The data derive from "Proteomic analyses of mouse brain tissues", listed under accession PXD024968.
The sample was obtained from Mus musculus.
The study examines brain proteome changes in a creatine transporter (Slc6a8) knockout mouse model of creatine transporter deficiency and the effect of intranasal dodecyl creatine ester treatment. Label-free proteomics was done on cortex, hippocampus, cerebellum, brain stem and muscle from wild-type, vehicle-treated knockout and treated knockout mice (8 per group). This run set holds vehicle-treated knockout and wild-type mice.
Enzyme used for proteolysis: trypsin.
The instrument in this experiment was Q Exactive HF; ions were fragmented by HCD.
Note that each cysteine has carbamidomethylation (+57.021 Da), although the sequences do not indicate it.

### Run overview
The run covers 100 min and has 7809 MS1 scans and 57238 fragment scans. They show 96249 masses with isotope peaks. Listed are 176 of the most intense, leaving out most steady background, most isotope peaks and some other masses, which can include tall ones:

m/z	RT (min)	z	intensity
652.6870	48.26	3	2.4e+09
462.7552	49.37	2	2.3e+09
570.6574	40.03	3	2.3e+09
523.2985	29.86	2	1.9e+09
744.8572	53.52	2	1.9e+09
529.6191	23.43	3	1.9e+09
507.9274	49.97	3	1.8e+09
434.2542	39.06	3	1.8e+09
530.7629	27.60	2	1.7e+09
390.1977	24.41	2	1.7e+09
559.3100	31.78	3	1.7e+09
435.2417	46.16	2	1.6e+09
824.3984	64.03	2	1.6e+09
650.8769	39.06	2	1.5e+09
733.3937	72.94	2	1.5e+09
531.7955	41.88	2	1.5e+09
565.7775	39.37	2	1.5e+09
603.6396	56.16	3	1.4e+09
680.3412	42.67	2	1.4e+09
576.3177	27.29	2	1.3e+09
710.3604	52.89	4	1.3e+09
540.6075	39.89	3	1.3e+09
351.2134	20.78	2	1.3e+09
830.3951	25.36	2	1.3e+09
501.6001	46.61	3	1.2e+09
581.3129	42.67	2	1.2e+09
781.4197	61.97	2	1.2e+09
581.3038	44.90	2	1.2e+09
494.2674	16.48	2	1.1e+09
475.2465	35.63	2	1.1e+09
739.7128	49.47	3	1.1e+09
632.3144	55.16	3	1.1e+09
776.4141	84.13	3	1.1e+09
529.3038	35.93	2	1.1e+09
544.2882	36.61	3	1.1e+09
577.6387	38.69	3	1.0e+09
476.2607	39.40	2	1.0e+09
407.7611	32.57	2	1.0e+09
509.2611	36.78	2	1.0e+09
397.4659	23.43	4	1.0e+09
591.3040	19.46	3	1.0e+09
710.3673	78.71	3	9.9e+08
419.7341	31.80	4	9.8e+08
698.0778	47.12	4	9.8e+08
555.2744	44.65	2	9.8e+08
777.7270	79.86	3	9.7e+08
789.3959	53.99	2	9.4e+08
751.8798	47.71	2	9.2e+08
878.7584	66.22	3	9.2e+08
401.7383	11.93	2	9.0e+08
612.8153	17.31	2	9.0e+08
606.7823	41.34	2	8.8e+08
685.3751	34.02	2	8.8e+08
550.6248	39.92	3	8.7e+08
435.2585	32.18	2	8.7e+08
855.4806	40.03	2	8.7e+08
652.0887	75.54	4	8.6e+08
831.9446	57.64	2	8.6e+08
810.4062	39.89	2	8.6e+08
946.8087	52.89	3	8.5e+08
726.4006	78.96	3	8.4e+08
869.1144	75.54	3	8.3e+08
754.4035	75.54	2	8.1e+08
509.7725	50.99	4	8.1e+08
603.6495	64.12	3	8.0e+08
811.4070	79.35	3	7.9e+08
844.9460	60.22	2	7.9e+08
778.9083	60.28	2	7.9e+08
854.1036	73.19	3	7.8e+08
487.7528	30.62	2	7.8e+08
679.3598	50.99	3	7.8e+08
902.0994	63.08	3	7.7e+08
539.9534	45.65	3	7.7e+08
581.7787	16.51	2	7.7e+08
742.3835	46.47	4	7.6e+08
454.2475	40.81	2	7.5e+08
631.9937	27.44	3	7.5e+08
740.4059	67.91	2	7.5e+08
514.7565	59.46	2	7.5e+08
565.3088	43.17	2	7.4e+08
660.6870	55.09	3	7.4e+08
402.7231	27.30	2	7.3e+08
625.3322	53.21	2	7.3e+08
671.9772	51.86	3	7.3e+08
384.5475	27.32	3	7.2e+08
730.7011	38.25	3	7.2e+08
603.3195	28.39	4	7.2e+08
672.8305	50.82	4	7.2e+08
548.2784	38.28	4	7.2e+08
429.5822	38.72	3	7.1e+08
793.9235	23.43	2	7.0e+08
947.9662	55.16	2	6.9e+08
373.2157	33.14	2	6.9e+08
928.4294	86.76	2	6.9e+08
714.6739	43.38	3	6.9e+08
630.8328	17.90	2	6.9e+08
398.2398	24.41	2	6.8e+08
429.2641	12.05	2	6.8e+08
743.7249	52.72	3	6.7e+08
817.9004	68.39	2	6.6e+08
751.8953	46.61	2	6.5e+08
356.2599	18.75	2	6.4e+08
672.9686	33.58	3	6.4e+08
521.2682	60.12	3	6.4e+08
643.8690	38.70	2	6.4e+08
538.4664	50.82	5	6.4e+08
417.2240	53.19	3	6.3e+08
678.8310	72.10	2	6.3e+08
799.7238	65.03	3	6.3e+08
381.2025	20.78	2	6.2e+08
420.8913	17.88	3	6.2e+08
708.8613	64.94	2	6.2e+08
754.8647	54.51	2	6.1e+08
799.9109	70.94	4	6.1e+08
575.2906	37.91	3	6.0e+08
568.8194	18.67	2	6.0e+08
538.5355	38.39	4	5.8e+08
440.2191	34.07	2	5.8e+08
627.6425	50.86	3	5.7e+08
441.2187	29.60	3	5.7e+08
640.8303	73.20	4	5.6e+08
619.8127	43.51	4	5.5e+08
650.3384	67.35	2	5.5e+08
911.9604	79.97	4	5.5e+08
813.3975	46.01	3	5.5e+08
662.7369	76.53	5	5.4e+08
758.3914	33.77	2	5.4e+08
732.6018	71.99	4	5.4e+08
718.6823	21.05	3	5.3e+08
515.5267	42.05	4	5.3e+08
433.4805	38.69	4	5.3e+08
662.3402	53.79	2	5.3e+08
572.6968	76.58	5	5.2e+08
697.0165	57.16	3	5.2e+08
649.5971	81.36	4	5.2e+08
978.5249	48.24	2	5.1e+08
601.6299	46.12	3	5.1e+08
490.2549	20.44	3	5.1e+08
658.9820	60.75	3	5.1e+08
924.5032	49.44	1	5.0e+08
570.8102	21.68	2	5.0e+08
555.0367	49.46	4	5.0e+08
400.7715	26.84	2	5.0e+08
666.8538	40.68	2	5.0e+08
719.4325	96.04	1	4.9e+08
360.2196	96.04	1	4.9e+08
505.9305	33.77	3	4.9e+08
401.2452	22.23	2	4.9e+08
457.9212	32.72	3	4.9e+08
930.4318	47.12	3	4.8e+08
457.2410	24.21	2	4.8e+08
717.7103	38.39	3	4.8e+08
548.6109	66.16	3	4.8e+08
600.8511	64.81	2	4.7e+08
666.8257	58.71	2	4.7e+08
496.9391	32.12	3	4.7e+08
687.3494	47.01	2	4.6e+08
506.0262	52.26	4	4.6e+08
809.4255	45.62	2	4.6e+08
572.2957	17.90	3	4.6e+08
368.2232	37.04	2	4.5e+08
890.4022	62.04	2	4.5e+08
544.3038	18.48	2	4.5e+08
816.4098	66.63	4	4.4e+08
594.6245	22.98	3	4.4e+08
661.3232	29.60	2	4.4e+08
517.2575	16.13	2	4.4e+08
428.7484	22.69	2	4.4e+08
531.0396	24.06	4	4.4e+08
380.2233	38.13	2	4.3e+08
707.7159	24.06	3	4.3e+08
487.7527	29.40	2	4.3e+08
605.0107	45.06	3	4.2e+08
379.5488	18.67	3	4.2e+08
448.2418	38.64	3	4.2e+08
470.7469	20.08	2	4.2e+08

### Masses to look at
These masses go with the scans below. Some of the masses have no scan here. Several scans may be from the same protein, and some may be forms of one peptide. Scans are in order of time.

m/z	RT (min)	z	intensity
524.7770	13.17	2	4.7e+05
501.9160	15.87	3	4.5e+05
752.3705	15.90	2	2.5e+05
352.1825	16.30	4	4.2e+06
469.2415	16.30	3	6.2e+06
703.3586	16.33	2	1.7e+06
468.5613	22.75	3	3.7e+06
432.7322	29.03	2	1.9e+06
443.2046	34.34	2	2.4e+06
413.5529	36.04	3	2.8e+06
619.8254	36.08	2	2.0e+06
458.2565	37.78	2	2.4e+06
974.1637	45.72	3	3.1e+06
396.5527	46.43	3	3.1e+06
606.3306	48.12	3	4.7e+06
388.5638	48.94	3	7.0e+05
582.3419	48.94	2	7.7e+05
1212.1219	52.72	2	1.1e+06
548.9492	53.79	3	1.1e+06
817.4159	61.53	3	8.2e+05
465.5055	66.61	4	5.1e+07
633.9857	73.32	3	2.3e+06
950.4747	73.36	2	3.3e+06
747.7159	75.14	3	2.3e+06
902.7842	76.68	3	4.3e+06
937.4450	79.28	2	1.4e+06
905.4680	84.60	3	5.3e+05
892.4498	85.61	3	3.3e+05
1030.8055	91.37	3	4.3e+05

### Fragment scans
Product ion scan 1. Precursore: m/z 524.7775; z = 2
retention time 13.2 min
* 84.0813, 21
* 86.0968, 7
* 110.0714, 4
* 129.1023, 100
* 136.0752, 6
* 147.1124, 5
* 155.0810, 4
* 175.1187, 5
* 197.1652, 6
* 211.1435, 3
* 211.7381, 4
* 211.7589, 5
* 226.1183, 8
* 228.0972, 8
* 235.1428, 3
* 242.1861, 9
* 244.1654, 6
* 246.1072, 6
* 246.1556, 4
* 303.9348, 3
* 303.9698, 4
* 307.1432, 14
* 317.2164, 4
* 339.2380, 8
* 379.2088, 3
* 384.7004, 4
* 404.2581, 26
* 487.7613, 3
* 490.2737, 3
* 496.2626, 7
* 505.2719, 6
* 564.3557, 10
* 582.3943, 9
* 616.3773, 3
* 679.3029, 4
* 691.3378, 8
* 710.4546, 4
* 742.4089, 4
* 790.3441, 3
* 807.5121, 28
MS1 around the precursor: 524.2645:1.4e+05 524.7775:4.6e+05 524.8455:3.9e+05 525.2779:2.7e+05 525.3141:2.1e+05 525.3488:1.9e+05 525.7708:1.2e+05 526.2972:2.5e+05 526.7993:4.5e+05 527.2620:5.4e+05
Peptide call: KIQSLGDCK
Estimated confidence: fairly confident, 90%
Protein: Alanine--tRNA ligase, cytoplasmic (Aars1, Q8BGQ7)
Peaks accounted for:
  84.0813 imm(K-NH3)
  86.0968 imm(L/I)
  129.1023 y1-H2O
  147.1124 y1
  242.1861 b2
  307.1432 y2
  679.3029 y6
  742.4089 b7
  790.3441 y7-NH3

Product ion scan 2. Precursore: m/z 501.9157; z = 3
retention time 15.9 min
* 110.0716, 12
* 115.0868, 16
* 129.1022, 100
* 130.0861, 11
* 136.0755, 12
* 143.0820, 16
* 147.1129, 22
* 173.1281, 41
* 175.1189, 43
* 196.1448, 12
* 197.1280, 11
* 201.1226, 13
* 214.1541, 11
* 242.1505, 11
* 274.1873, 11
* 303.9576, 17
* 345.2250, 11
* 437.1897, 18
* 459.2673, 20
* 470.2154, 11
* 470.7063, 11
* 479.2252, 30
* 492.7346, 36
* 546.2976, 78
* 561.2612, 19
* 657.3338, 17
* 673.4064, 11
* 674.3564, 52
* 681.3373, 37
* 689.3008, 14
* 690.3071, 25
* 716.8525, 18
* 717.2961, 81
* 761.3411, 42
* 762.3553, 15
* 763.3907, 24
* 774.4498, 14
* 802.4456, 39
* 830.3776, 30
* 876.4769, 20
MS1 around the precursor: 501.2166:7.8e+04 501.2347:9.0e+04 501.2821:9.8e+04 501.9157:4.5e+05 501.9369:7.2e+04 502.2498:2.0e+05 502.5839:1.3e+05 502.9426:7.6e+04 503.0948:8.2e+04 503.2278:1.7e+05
Peptide call: AACREEIQSNAVR
Estimated confidence: confident, 99%
Protein: Xin actin-binding repeat-containing protein 1 (Xirp1, O70373)
Peaks accounted for:
  115.0868 a2
  143.0820 b2
  175.1189 y1
  214.1541 internal IQ-CO
  242.1505 internal IQ
  274.1873 y2
  345.2250 y3
  459.2673 y4
  546.2976 y5
  657.3338 y6-NH3
  674.3564 y6
  681.3373 y11^2
  689.3008 a6
  716.8525 y12^2
  717.2961 b6
  830.3776 b7

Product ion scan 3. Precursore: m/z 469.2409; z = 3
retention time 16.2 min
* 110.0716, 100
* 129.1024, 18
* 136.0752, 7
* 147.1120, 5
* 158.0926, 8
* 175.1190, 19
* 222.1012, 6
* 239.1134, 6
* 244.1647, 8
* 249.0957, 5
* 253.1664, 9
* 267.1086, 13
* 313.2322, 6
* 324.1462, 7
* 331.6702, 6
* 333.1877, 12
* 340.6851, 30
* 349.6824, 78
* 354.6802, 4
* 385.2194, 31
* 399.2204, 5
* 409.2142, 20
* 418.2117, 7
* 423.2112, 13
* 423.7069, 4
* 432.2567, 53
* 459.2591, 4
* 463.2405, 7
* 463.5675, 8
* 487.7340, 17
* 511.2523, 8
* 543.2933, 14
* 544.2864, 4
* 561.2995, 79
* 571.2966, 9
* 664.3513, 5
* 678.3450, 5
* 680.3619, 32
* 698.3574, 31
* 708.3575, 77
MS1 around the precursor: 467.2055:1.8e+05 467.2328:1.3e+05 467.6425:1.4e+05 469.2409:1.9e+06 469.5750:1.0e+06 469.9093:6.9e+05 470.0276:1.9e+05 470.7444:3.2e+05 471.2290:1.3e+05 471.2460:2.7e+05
Peptide call: LRDWHHEVSAR
Estimated confidence: confident, 99%
Protein: Isoform 2 of PDZ and LIM domain protein 5 (Pdlim5, Q8CI51-2) (or a close relative)
Peaks accounted for:
  110.0716 imm(H)
  158.0926 y1-NH3
  175.1190 y1
  239.1134 internal HE-CO
  249.0957 internal HE-H2O
  253.1664 b2-NH3
  267.1086 internal HE
  324.1462 internal WH
  333.1877 y3
  349.6824 y6^2
  354.6802 b5^2
  385.2194 b3
  418.2117 y7^2
  423.2112 b6^2
  432.2567 y4
  463.2405 precursor-H2O^3
  463.5675 precursor-NH3^3
  487.7340 b7^2
  511.2523 y8^2
  543.2933 y5-H2O
  561.2995 y5
  571.2966 b4
  680.3619 a5
  698.3574 y6
  708.3575 b5

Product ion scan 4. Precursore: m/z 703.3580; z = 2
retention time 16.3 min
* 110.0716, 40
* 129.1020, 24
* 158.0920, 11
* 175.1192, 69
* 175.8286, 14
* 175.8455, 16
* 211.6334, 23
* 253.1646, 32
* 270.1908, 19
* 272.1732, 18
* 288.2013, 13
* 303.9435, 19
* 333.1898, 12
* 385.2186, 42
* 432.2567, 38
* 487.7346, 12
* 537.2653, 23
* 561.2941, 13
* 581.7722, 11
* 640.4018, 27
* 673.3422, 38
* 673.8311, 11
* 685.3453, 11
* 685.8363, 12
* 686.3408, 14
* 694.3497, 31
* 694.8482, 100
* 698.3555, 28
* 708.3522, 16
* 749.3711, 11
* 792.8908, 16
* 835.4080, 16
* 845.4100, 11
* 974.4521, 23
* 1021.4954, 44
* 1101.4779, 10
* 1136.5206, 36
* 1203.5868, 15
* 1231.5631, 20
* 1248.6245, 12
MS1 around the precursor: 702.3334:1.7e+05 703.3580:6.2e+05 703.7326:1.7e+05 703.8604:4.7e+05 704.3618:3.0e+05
The same neutral mass as scan 3, at another charge and at about the same time. Recurring here: that scan's b3, b5, b7^2, y1, y3, y4, y5 and y6.
Peptide call: LRDWHHEVSAR
Estimated confidence: confident, 99%
Protein: Isoform 2 of PDZ and LIM domain protein 5 (Pdlim5, Q8CI51-2) (or a close relative)
Peaks accounted for:
  110.0716 imm(H)
  158.0920 y1-NH3
  175.1192 y1
  253.1646 b2-NH3
  270.1908 b2
  333.1898 y3
  385.2186 b3
  432.2567 y4
  487.7346 b7^2
  537.2653 b8^2
  561.2941 y5
  694.3497 precursor-H2O^2
  694.8482 precursor-NH3^2
  698.3555 y6
  708.3522 b5
  835.4080 y7
  845.4100 b6
  974.4521 b7
  1021.4954 y8
  1136.5206 y9

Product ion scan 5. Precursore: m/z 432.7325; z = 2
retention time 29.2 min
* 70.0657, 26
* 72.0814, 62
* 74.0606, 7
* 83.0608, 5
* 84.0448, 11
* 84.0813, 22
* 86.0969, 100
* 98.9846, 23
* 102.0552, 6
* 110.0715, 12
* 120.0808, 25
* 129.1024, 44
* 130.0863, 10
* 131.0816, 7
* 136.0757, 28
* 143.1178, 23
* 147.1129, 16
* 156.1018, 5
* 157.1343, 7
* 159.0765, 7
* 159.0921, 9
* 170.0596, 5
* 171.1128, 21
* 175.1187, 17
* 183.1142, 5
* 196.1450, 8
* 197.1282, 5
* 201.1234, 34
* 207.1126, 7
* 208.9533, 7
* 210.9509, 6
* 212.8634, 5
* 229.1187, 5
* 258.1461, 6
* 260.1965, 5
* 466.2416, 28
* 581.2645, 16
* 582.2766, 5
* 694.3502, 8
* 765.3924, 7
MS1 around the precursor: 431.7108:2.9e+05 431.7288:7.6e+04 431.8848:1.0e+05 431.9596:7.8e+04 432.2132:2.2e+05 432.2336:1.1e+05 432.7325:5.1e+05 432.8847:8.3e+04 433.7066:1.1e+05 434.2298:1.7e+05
Peptide call: VAIDAGYR
Estimated confidence: confident, 99%
Protein: a variant or close relative of Aldose reductase-related protein 2 (Akr1b8, P45377)
Peaks accounted for:
  72.0814 imm(V)
  86.0969 imm(L/I)
  136.0757 imm(Y)
  143.1178 a2
  171.1128 b2
  175.1187 y1
  201.1234 internal ID-CO
  229.1187 internal ID
  466.2416 y4
  581.2645 y5
  694.3502 y6
  765.3924 y7

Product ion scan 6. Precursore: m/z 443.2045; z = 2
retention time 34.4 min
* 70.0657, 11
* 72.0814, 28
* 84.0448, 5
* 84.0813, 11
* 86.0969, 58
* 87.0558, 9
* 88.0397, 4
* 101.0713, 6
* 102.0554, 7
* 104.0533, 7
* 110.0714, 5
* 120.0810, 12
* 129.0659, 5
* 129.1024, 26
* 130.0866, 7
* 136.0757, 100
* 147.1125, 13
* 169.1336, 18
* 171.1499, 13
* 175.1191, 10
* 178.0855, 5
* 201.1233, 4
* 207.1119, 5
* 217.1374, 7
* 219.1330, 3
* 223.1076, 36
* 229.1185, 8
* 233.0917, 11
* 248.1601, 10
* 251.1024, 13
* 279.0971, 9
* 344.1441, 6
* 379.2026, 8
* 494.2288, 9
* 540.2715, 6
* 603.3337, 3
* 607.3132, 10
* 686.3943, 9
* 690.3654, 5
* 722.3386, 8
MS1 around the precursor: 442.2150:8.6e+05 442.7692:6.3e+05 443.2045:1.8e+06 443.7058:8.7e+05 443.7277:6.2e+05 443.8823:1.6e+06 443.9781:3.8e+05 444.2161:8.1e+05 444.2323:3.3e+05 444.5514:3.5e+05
Peptide call: YDIDMTK
Estimated confidence: confident, 99%
Protein: NADH dehydrogenase [ubiquinone] iron-sulfur protein 8, mitochondrial (Ndufs8, Q8K3J1)
Peaks accounted for:
  84.0813 imm(K-NH3)
  86.0969 imm(L/I)
  88.0397 imm(D)
  104.0533 imm(M)
  129.1024 y1-H2O
  130.0866 y1-NH3
  136.0757 imm(Y)
  147.1125 y1
  201.1233 internal DI-CO
  229.1185 internal DI
  248.1601 y2
  251.1024 a2
  279.0971 b2
  344.1441 internal DID
  379.2026 y3
  494.2288 y4
  607.3132 y5
  722.3386 y6

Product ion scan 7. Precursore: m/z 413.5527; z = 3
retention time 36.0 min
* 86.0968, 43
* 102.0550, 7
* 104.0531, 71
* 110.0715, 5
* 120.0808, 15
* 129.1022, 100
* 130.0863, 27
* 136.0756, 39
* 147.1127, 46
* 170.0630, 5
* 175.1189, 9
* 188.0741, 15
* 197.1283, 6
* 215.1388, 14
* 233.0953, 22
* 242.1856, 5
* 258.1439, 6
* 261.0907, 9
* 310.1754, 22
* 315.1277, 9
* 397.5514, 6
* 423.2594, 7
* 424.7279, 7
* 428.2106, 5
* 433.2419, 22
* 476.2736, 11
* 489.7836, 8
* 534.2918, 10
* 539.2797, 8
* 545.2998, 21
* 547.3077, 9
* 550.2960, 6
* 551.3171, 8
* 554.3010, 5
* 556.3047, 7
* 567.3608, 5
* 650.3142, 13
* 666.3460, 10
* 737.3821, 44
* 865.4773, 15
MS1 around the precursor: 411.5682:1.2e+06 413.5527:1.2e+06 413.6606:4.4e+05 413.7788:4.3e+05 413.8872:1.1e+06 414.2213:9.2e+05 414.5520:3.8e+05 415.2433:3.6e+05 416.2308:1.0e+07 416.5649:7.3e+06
Peptide call: MELKADQLYK
Estimated confidence: confident, 99%
Protein: Pyruvate dehydrogenase E1 component subunit alpha, somatic form, mitochondrial (Pdha1, P35486) (or a close relative)
Peaks accounted for:
  86.0968 imm(L/I)
  102.0550 imm(E)
  104.0531 imm(M)
  129.1022 y1-H2O
  130.0863 y1-NH3
  136.0756 imm(Y)
  147.1127 y1
  233.0953 a2
  242.1856 internal LK
  261.0907 b2
  310.1754 y2
  315.1277 internal ADQ
  423.2594 y3
  424.7279 y7-NH3^2
  428.2106 internal ADQL
  433.2419 y7^2
  489.7836 y8^2
  534.2918 y4-NH3
  545.2998 y9-H2O^2
  551.3171 y4
  554.3010 y9^2
  666.3460 y5
  737.3821 y6
  865.4773 y7

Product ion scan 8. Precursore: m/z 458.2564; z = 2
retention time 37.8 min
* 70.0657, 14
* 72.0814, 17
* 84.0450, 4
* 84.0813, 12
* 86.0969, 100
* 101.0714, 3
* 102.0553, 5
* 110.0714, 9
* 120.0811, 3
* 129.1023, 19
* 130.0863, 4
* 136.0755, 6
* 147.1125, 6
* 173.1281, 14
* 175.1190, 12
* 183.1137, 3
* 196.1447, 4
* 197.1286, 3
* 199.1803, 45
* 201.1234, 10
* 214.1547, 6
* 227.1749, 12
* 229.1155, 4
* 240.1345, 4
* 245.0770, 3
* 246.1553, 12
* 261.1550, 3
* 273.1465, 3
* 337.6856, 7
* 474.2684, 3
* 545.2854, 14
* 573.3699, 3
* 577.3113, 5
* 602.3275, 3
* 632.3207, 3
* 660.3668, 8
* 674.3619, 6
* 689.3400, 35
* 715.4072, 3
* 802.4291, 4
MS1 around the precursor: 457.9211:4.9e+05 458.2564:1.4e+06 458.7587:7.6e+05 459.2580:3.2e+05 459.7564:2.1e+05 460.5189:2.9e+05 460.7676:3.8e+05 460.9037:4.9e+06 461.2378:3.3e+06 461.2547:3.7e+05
Peptide call: LLGSPCLR
Estimated confidence: confident, 99%
Protein: Fat storage-inducing transmembrane protein 1 (Fitm1, Q91V79)
Peaks accounted for:
  70.0657 imm(P)
  86.0969 imm(L/I)
  175.1190 y1
  199.1803 a2
  227.1749 b2
  273.1465 y4^2
  545.2854 y4
  632.3207 y5
  689.3400 y6
  802.4291 y7

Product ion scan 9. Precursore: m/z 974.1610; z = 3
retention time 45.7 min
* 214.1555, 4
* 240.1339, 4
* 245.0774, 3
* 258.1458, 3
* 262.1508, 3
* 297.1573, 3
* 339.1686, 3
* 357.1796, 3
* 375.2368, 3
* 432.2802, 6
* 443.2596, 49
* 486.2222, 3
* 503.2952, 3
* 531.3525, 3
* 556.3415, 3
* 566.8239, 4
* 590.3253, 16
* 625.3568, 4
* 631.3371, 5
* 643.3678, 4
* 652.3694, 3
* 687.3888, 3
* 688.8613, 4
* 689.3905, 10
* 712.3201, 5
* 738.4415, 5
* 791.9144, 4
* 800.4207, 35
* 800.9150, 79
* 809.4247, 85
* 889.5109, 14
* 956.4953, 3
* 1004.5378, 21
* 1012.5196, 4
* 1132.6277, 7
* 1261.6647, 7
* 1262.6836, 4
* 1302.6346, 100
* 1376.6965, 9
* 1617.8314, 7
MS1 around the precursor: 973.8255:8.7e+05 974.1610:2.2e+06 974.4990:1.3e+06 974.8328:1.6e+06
Peptide call: no confident match

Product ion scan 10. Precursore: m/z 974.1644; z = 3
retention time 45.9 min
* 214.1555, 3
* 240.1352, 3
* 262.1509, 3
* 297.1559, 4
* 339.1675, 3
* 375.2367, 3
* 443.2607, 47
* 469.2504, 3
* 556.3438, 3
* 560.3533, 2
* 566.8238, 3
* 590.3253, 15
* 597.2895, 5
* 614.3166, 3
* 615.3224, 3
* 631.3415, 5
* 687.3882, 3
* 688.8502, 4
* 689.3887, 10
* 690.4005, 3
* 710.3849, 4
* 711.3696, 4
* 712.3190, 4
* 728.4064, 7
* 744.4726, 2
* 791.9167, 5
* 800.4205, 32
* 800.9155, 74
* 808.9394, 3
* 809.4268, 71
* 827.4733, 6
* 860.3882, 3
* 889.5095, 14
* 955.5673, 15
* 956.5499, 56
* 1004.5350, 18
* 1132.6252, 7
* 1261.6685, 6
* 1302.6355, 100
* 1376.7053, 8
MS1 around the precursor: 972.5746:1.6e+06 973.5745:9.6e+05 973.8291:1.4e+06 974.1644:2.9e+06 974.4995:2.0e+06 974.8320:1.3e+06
Peptide call: not identified

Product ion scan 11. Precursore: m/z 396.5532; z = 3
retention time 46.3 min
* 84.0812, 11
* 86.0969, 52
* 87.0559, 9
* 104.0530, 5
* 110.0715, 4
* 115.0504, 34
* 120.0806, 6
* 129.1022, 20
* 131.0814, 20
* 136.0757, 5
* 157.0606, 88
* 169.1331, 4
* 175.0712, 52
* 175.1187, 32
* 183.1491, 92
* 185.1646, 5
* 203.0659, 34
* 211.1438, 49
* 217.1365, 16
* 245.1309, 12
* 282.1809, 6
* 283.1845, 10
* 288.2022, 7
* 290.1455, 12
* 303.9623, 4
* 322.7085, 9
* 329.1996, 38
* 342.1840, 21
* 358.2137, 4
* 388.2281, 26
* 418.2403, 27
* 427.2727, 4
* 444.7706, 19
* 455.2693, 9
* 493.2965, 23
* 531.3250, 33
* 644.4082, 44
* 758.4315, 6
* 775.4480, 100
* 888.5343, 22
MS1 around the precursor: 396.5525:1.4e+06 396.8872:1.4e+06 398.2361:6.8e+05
Peptide call: SDPIMLLKDR
Estimated confidence: confident, 99%
Protein: Pyruvate dehydrogenase E1 component subunit alpha, somatic form, mitochondrial (Pdha1, P35486)
Peaks accounted for:
  84.0812 imm(K-NH3)
  86.0969 imm(L/I)
  104.0530 imm(M)
  175.0712 a2
  175.1187 y1
  183.1491 internal PI-CO
  203.0659 b2
  211.1438 internal PI
  217.1365 internal IM-CO
  245.1309 internal IM
  290.1455 y2
  322.7085 y5^2
  329.1996 y8^3
  342.1840 internal PIM
  358.2137 internal IML
  388.2281 y6^2
  418.2403 y3
  444.7706 y7^2
  455.2693 internal PIML
  493.2965 y8^2
  531.3250 y4
  644.4082 y5
  775.4480 y6
  888.5343 y7

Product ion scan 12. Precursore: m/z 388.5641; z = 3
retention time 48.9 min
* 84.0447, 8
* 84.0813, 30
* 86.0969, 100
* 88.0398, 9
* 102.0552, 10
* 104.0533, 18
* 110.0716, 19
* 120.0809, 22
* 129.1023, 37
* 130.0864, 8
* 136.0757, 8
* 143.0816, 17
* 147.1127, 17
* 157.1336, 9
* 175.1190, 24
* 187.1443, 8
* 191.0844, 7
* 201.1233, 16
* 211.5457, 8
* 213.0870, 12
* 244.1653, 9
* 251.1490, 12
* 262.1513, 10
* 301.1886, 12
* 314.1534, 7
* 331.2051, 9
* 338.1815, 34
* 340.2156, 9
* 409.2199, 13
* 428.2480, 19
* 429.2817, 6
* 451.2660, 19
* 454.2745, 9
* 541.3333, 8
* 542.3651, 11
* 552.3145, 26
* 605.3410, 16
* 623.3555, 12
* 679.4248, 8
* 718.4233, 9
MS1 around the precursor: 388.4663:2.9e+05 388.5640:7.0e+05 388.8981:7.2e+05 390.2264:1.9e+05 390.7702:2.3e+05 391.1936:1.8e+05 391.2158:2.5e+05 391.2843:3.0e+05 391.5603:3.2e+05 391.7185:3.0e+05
Peptide call: DKALLATLYR
Estimated confidence: confident, 99%
Protein: Protein unc-45 homolog B (Unc45b, Q8CGY6)
Peaks accounted for:
  84.0813 imm(K-NH3)
  86.0969 imm(L/I)
  88.0398 a1
  136.0757 imm(Y)
  175.1190 y1
  338.1815 y2
  428.2480 b4
  451.2660 y3
  541.3333 b5
  552.3145 y4
  605.3410 y5-H2O
  623.3555 y5
  718.4233 y6-H2O

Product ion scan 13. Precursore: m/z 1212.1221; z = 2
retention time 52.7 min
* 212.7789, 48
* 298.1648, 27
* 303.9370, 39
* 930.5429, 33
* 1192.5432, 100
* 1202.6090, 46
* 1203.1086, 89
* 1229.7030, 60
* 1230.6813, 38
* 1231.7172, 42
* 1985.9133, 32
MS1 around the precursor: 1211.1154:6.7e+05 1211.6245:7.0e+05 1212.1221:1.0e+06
Peptide call: no peptide assigned

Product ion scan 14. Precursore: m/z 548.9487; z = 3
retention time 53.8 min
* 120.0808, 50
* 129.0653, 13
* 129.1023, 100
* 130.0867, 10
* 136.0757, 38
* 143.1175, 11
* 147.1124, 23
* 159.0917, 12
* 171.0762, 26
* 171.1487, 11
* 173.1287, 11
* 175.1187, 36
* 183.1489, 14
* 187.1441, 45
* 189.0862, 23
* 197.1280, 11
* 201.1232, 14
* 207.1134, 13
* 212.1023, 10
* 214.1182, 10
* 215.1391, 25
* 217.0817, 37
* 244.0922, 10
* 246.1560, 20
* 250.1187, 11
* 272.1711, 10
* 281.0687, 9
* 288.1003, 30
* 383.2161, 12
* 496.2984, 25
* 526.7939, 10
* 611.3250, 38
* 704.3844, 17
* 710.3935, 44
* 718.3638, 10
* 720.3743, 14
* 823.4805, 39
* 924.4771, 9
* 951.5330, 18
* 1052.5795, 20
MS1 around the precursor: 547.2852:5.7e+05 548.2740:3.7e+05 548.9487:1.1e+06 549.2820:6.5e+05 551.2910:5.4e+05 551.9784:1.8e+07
Peptide call: TDVNYTQLVDLHAR
Estimated confidence: confident, 99%
Protein: Phospholipid hydroperoxide glutathione peroxidase GPX4 (Gpx4, O70325)
Peaks accounted for:
  136.0757 imm(Y)
  175.1187 y1
  189.0862 a2
  214.1182 internal VN
  217.0817 b2
  246.1560 y2
  383.2161 y3
  496.2984 y4
  526.7939 y9^2
  611.3250 y5
  710.3935 y6
  823.4805 y7
  951.5330 y8
  1052.5795 y9

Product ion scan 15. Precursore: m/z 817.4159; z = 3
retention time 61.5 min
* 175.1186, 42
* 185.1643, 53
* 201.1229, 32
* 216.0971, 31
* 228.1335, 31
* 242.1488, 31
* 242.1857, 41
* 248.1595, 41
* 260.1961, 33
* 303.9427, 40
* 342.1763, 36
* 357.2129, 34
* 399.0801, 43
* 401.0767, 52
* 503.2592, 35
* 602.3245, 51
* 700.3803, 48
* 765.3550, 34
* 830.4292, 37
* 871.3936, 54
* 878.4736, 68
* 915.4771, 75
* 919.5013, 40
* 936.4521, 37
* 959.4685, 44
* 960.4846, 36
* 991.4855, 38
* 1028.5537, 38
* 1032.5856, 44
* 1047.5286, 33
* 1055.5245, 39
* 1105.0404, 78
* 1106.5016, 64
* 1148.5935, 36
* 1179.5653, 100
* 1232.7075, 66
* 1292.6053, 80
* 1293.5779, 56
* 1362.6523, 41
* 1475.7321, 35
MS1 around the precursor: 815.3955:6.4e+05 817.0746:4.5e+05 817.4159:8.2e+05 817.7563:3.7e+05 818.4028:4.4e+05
Peptide call: LKDLGADYVLTEEELRMPETK
Estimated confidence: fairly confident, 90%
Protein: Enoyl-[acyl-carrier-protein] reductase, mitochondrial (Mecr, Q9DCS3)
Peaks accounted for:
  242.1857 b2
  248.1595 y2
  357.2129 b3
  1047.5286 y18^2
  1105.0404 y19^2
  1362.6523 y11
  1475.7321 y12

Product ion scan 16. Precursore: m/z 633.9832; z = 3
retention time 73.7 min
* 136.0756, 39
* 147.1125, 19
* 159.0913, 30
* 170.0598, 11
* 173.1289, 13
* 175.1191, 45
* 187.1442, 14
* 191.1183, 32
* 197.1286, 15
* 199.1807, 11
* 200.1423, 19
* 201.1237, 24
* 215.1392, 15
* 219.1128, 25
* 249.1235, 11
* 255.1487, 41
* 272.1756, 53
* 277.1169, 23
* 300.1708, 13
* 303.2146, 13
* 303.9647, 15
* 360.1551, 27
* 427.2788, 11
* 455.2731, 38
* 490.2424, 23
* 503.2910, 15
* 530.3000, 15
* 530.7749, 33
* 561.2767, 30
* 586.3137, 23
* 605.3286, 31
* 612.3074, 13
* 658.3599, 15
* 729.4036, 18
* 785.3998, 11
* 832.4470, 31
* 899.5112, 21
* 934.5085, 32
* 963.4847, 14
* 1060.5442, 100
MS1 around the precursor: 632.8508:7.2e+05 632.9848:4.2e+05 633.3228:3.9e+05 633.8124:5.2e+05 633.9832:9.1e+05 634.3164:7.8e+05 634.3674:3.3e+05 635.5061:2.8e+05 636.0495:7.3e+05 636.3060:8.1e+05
Peptide call: WLFETYPMSELAEKR
Estimated confidence: confident, 99%
Protein: Xin actin-binding repeat-containing protein 1 (Xirp1, O70373)
Peaks accounted for:
  136.0756 imm(Y)
  159.0913 imm(W)
  175.1191 y1
  249.1235 internal FE-CO
  272.1756 a2
  277.1169 internal FE
  300.1708 b2
  303.2146 y2
  503.2910 y4
  530.7749 y9^2
  612.3074 y10^2
  832.4470 y7
  963.4847 y8
  1060.5442 y9

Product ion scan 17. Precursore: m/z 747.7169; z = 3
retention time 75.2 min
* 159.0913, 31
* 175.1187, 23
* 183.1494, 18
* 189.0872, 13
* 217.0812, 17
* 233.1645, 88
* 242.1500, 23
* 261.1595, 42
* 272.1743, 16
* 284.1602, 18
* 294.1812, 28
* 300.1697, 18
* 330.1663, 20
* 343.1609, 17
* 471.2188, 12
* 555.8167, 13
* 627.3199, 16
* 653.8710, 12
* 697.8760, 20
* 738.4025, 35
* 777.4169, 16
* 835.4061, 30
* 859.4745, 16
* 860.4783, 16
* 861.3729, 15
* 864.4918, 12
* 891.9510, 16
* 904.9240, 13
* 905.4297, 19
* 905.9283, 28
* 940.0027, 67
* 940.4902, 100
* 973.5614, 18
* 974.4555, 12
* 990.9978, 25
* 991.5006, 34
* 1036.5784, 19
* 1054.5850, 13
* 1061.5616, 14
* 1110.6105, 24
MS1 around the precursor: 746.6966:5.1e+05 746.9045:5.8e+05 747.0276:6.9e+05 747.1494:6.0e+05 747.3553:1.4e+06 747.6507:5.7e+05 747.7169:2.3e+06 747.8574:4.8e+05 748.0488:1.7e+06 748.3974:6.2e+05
Peptide call: FITPICDFRIPENSSAVFK
Estimated confidence: fairly confident, 90%
Protein: Isoform 3 of Titin (Ttn, A2ASS6-3)
Peaks accounted for:
  233.1645 a2
  261.1595 b2
  294.1812 y2
  627.3199 y16^3
  697.8760 y12^2
  835.4061 y14^2
  891.9510 y15^2
  990.9978 y17^2
  991.5006 y17^2 isotope

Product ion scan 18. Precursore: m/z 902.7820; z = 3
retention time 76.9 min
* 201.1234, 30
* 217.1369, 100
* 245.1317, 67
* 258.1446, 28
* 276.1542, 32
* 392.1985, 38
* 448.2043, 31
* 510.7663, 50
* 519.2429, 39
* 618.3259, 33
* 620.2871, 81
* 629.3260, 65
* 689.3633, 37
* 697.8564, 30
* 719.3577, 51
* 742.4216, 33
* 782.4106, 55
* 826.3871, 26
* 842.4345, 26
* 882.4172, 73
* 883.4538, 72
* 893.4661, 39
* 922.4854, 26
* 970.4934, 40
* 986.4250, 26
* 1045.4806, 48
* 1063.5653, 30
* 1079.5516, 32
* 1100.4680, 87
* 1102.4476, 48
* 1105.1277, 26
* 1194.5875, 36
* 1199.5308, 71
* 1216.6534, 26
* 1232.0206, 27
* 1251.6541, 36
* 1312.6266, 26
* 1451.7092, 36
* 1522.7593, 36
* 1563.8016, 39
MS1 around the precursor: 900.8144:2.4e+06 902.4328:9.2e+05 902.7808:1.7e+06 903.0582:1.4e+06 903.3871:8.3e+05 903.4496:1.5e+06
Peptide call: TSDKTILYSVANTLVNCTNSYDVK
Estimated confidence: fairly confident, 90%
Protein: Protein unc-45 homolog B (Unc45b, Q8CGY6)
Peaks accounted for:
  258.1446 internal SVA
  697.8564 b13^2
  826.3871 y7
  922.4854 b8
  986.4250 y8
  1100.4680 y9
  1199.5308 y10
  1312.6266 y11

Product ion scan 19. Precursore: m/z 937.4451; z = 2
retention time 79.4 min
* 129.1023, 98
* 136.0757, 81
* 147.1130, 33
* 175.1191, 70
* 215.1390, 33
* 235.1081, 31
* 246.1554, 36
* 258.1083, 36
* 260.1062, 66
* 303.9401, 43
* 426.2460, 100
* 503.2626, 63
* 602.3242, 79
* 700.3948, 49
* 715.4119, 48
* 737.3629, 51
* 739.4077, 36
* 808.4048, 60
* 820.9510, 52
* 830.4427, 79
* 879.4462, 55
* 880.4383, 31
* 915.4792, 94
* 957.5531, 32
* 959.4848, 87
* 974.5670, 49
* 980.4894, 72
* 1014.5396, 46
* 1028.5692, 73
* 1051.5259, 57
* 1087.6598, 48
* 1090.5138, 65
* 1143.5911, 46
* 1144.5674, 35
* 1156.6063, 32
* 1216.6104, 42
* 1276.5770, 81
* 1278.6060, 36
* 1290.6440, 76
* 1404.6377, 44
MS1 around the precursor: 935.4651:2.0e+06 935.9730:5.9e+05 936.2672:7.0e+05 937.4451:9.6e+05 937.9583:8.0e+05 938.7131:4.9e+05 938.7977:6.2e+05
Peptide call: YADSFFEFQVVDGPPR
Estimated confidence: fairly confident, 90%
Protein: Isoform 3 of Titin (Ttn, A2ASS6-3) (or a close relative)
Peaks accounted for:
  136.0757 imm(Y)
  175.1191 y1
  235.1081 b2
  426.2460 y4
  739.4077 y7
  1014.5396 y9
  1143.5911 y10
  1290.6440 y11

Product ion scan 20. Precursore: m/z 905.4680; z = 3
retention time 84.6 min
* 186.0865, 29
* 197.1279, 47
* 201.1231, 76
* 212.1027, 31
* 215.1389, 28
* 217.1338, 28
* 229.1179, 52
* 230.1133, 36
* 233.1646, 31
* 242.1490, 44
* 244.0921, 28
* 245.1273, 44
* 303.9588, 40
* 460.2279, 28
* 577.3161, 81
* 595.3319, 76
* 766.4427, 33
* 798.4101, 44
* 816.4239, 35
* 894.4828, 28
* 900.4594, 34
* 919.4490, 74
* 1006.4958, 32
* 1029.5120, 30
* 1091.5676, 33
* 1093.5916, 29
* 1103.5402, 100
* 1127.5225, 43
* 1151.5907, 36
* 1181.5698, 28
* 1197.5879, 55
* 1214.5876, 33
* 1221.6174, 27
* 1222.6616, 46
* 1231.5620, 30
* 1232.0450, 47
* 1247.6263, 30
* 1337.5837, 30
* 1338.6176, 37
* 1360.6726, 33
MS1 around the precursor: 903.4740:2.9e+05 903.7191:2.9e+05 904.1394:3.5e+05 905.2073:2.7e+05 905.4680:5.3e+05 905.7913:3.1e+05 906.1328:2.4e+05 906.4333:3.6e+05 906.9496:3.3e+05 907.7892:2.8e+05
Peptide call: VTLSEGPHHVALFKDSSREFDLTK via the M+1 peak
Estimated confidence: tentative, 55%
Protein: Dynamin-like GTPase OPA1, mitochondrial (Opa1, P58281), if the peptide is right
Peaks accounted for:
  201.1231 b2
  816.4239 b15^2
  1197.5879 y10

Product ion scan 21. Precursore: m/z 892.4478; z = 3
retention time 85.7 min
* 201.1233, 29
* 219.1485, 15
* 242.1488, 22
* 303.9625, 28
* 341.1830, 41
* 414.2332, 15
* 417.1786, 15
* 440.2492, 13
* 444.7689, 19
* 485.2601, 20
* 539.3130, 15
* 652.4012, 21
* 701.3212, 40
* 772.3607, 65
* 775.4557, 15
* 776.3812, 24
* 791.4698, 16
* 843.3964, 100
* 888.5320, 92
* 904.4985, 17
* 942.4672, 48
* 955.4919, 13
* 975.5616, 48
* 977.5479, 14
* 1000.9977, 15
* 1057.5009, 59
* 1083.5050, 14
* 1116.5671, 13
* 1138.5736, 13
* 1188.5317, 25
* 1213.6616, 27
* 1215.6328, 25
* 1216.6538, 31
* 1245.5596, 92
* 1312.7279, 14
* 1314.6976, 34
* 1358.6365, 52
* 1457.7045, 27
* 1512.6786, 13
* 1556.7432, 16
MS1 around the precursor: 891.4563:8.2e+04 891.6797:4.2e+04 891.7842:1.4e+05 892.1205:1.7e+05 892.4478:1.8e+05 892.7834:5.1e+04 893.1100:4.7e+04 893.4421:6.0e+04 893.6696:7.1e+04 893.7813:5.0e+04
Peptide call: unassigned

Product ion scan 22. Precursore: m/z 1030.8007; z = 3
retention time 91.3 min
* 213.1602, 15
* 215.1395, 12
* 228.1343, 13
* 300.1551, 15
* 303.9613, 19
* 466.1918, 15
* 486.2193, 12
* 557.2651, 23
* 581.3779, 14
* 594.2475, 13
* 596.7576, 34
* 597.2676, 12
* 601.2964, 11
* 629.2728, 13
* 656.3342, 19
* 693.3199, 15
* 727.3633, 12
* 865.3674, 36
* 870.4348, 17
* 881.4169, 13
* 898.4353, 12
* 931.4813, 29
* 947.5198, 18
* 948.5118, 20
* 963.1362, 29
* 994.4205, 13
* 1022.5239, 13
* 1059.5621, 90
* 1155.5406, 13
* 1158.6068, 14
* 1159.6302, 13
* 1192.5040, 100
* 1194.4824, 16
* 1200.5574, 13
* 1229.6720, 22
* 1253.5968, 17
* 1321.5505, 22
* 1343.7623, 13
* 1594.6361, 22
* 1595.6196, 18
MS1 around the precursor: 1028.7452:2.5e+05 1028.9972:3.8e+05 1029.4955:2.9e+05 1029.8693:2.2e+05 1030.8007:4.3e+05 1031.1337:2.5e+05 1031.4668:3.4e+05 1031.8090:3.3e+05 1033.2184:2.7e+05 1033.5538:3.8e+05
Peptide call: NLEEAVAEDLAEVLGSEEPTEGDVQCMR
Estimated confidence: confident, 99%
Protein: Xin actin-binding repeat-containing protein 1 (Xirp1, O70373)
Peaks accounted for:
  213.1602 internal VL
  228.1343 b2
  300.1551 internal EAV
  466.1918 y3
  486.2193 b4
  557.2651 b5
  594.2475 y4
  596.7576 y10^2
  656.3342 b6
  693.3199 y5
  727.3633 b7
  865.3674 y7
  994.4205 y8
  1155.5406 b11
  1192.5040 y10
  1321.5505 y11
  1594.6361 y14

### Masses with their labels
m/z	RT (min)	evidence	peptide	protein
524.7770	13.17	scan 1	KIQSLGDCK	Aars1
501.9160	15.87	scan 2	AACREEIQSNAVR	Xirp1
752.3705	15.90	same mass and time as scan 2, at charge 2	AACREEIQSNAVR	Xirp1
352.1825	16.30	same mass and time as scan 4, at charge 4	LRDWHHEVSAR	Pdlim5 (or a close relative)
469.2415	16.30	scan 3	LRDWHHEVSAR	Pdlim5 (or a close relative)
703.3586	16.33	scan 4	LRDWHHEVSAR	Pdlim5 (or a close relative)
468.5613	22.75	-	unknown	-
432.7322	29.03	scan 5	VAIDAGYR	a variant or close relative of Akr1b8
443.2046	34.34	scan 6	YDIDMTK	Ndufs8
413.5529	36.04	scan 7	MELKADQLYK	Pdha1 (or a close relative)
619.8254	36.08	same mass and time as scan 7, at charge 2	MELKADQLYK	Pdha1 (or a close relative)
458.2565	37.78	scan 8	LLGSPCLR	Fitm1
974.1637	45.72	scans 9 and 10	unknown	-
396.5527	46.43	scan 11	SDPIMLLKDR	Pdha1
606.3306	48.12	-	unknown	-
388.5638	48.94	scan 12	DKALLATLYR	Unc45b
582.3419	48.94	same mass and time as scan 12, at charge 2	DKALLATLYR	Unc45b
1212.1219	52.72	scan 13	unknown	-
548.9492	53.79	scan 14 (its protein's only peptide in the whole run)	TDVNYTQLVDLHAR	Gpx4 (rests on one peptide)
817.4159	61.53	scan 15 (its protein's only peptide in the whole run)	LKDLGADYVLTEEELRMPETK	Mecr (rests on one peptide)
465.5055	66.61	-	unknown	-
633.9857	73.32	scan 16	WLFETYPMSELAEKR	Xirp1
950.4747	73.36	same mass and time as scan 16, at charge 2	WLFETYPMSELAEKR	Xirp1
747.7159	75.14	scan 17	FITPICDFRIPENSSAVFK	Ttn
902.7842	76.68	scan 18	TSDKTILYSVANTLVNCTNSYDVK	Unc45b
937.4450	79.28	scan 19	YADSFFEFQVVDGPPR	Ttn (or a close relative)
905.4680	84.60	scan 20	VTLSEGPHHVALFKDSSREFDLTK via the M+1 peak (uncertain)	Opa1, if the peptide is right
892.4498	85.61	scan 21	unknown	-
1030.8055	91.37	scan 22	NLEEAVAEDLAEVLGSEEPTEGDVQCMR	Xirp1

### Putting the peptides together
- Scans 2, 16 and 22: 3 peptides of Xin actin-binding repeat-containing protein 1 (Xirp1, O70373). These scans cover residues 68-95, 255-267 and 600-614 of its 1129 residues.
- Scans 7 and 11: 2 peptides of Pyruvate dehydrogenase E1 component subunit alpha, somatic form, mitochondrial (Pdha1, P35486). These scans cover residues 74-83 and 314-323 of its 390 residues. 1 of the peptides could also come from a close relative.
- Scans 12 and 18: 2 peptides of Protein unc-45 homolog B (Unc45b, Q8CGY6). These scans cover residues 38-47 and 566-589 of its 931 residues.
- Scans 17 and 19: 2 peptides of Isoform 3 of Titin (Ttn, A2ASS6-3). These scans cover residues 5286-5304 and 5404-5419 of its 5508 residues. 1 of the peptides could also come from a close relative.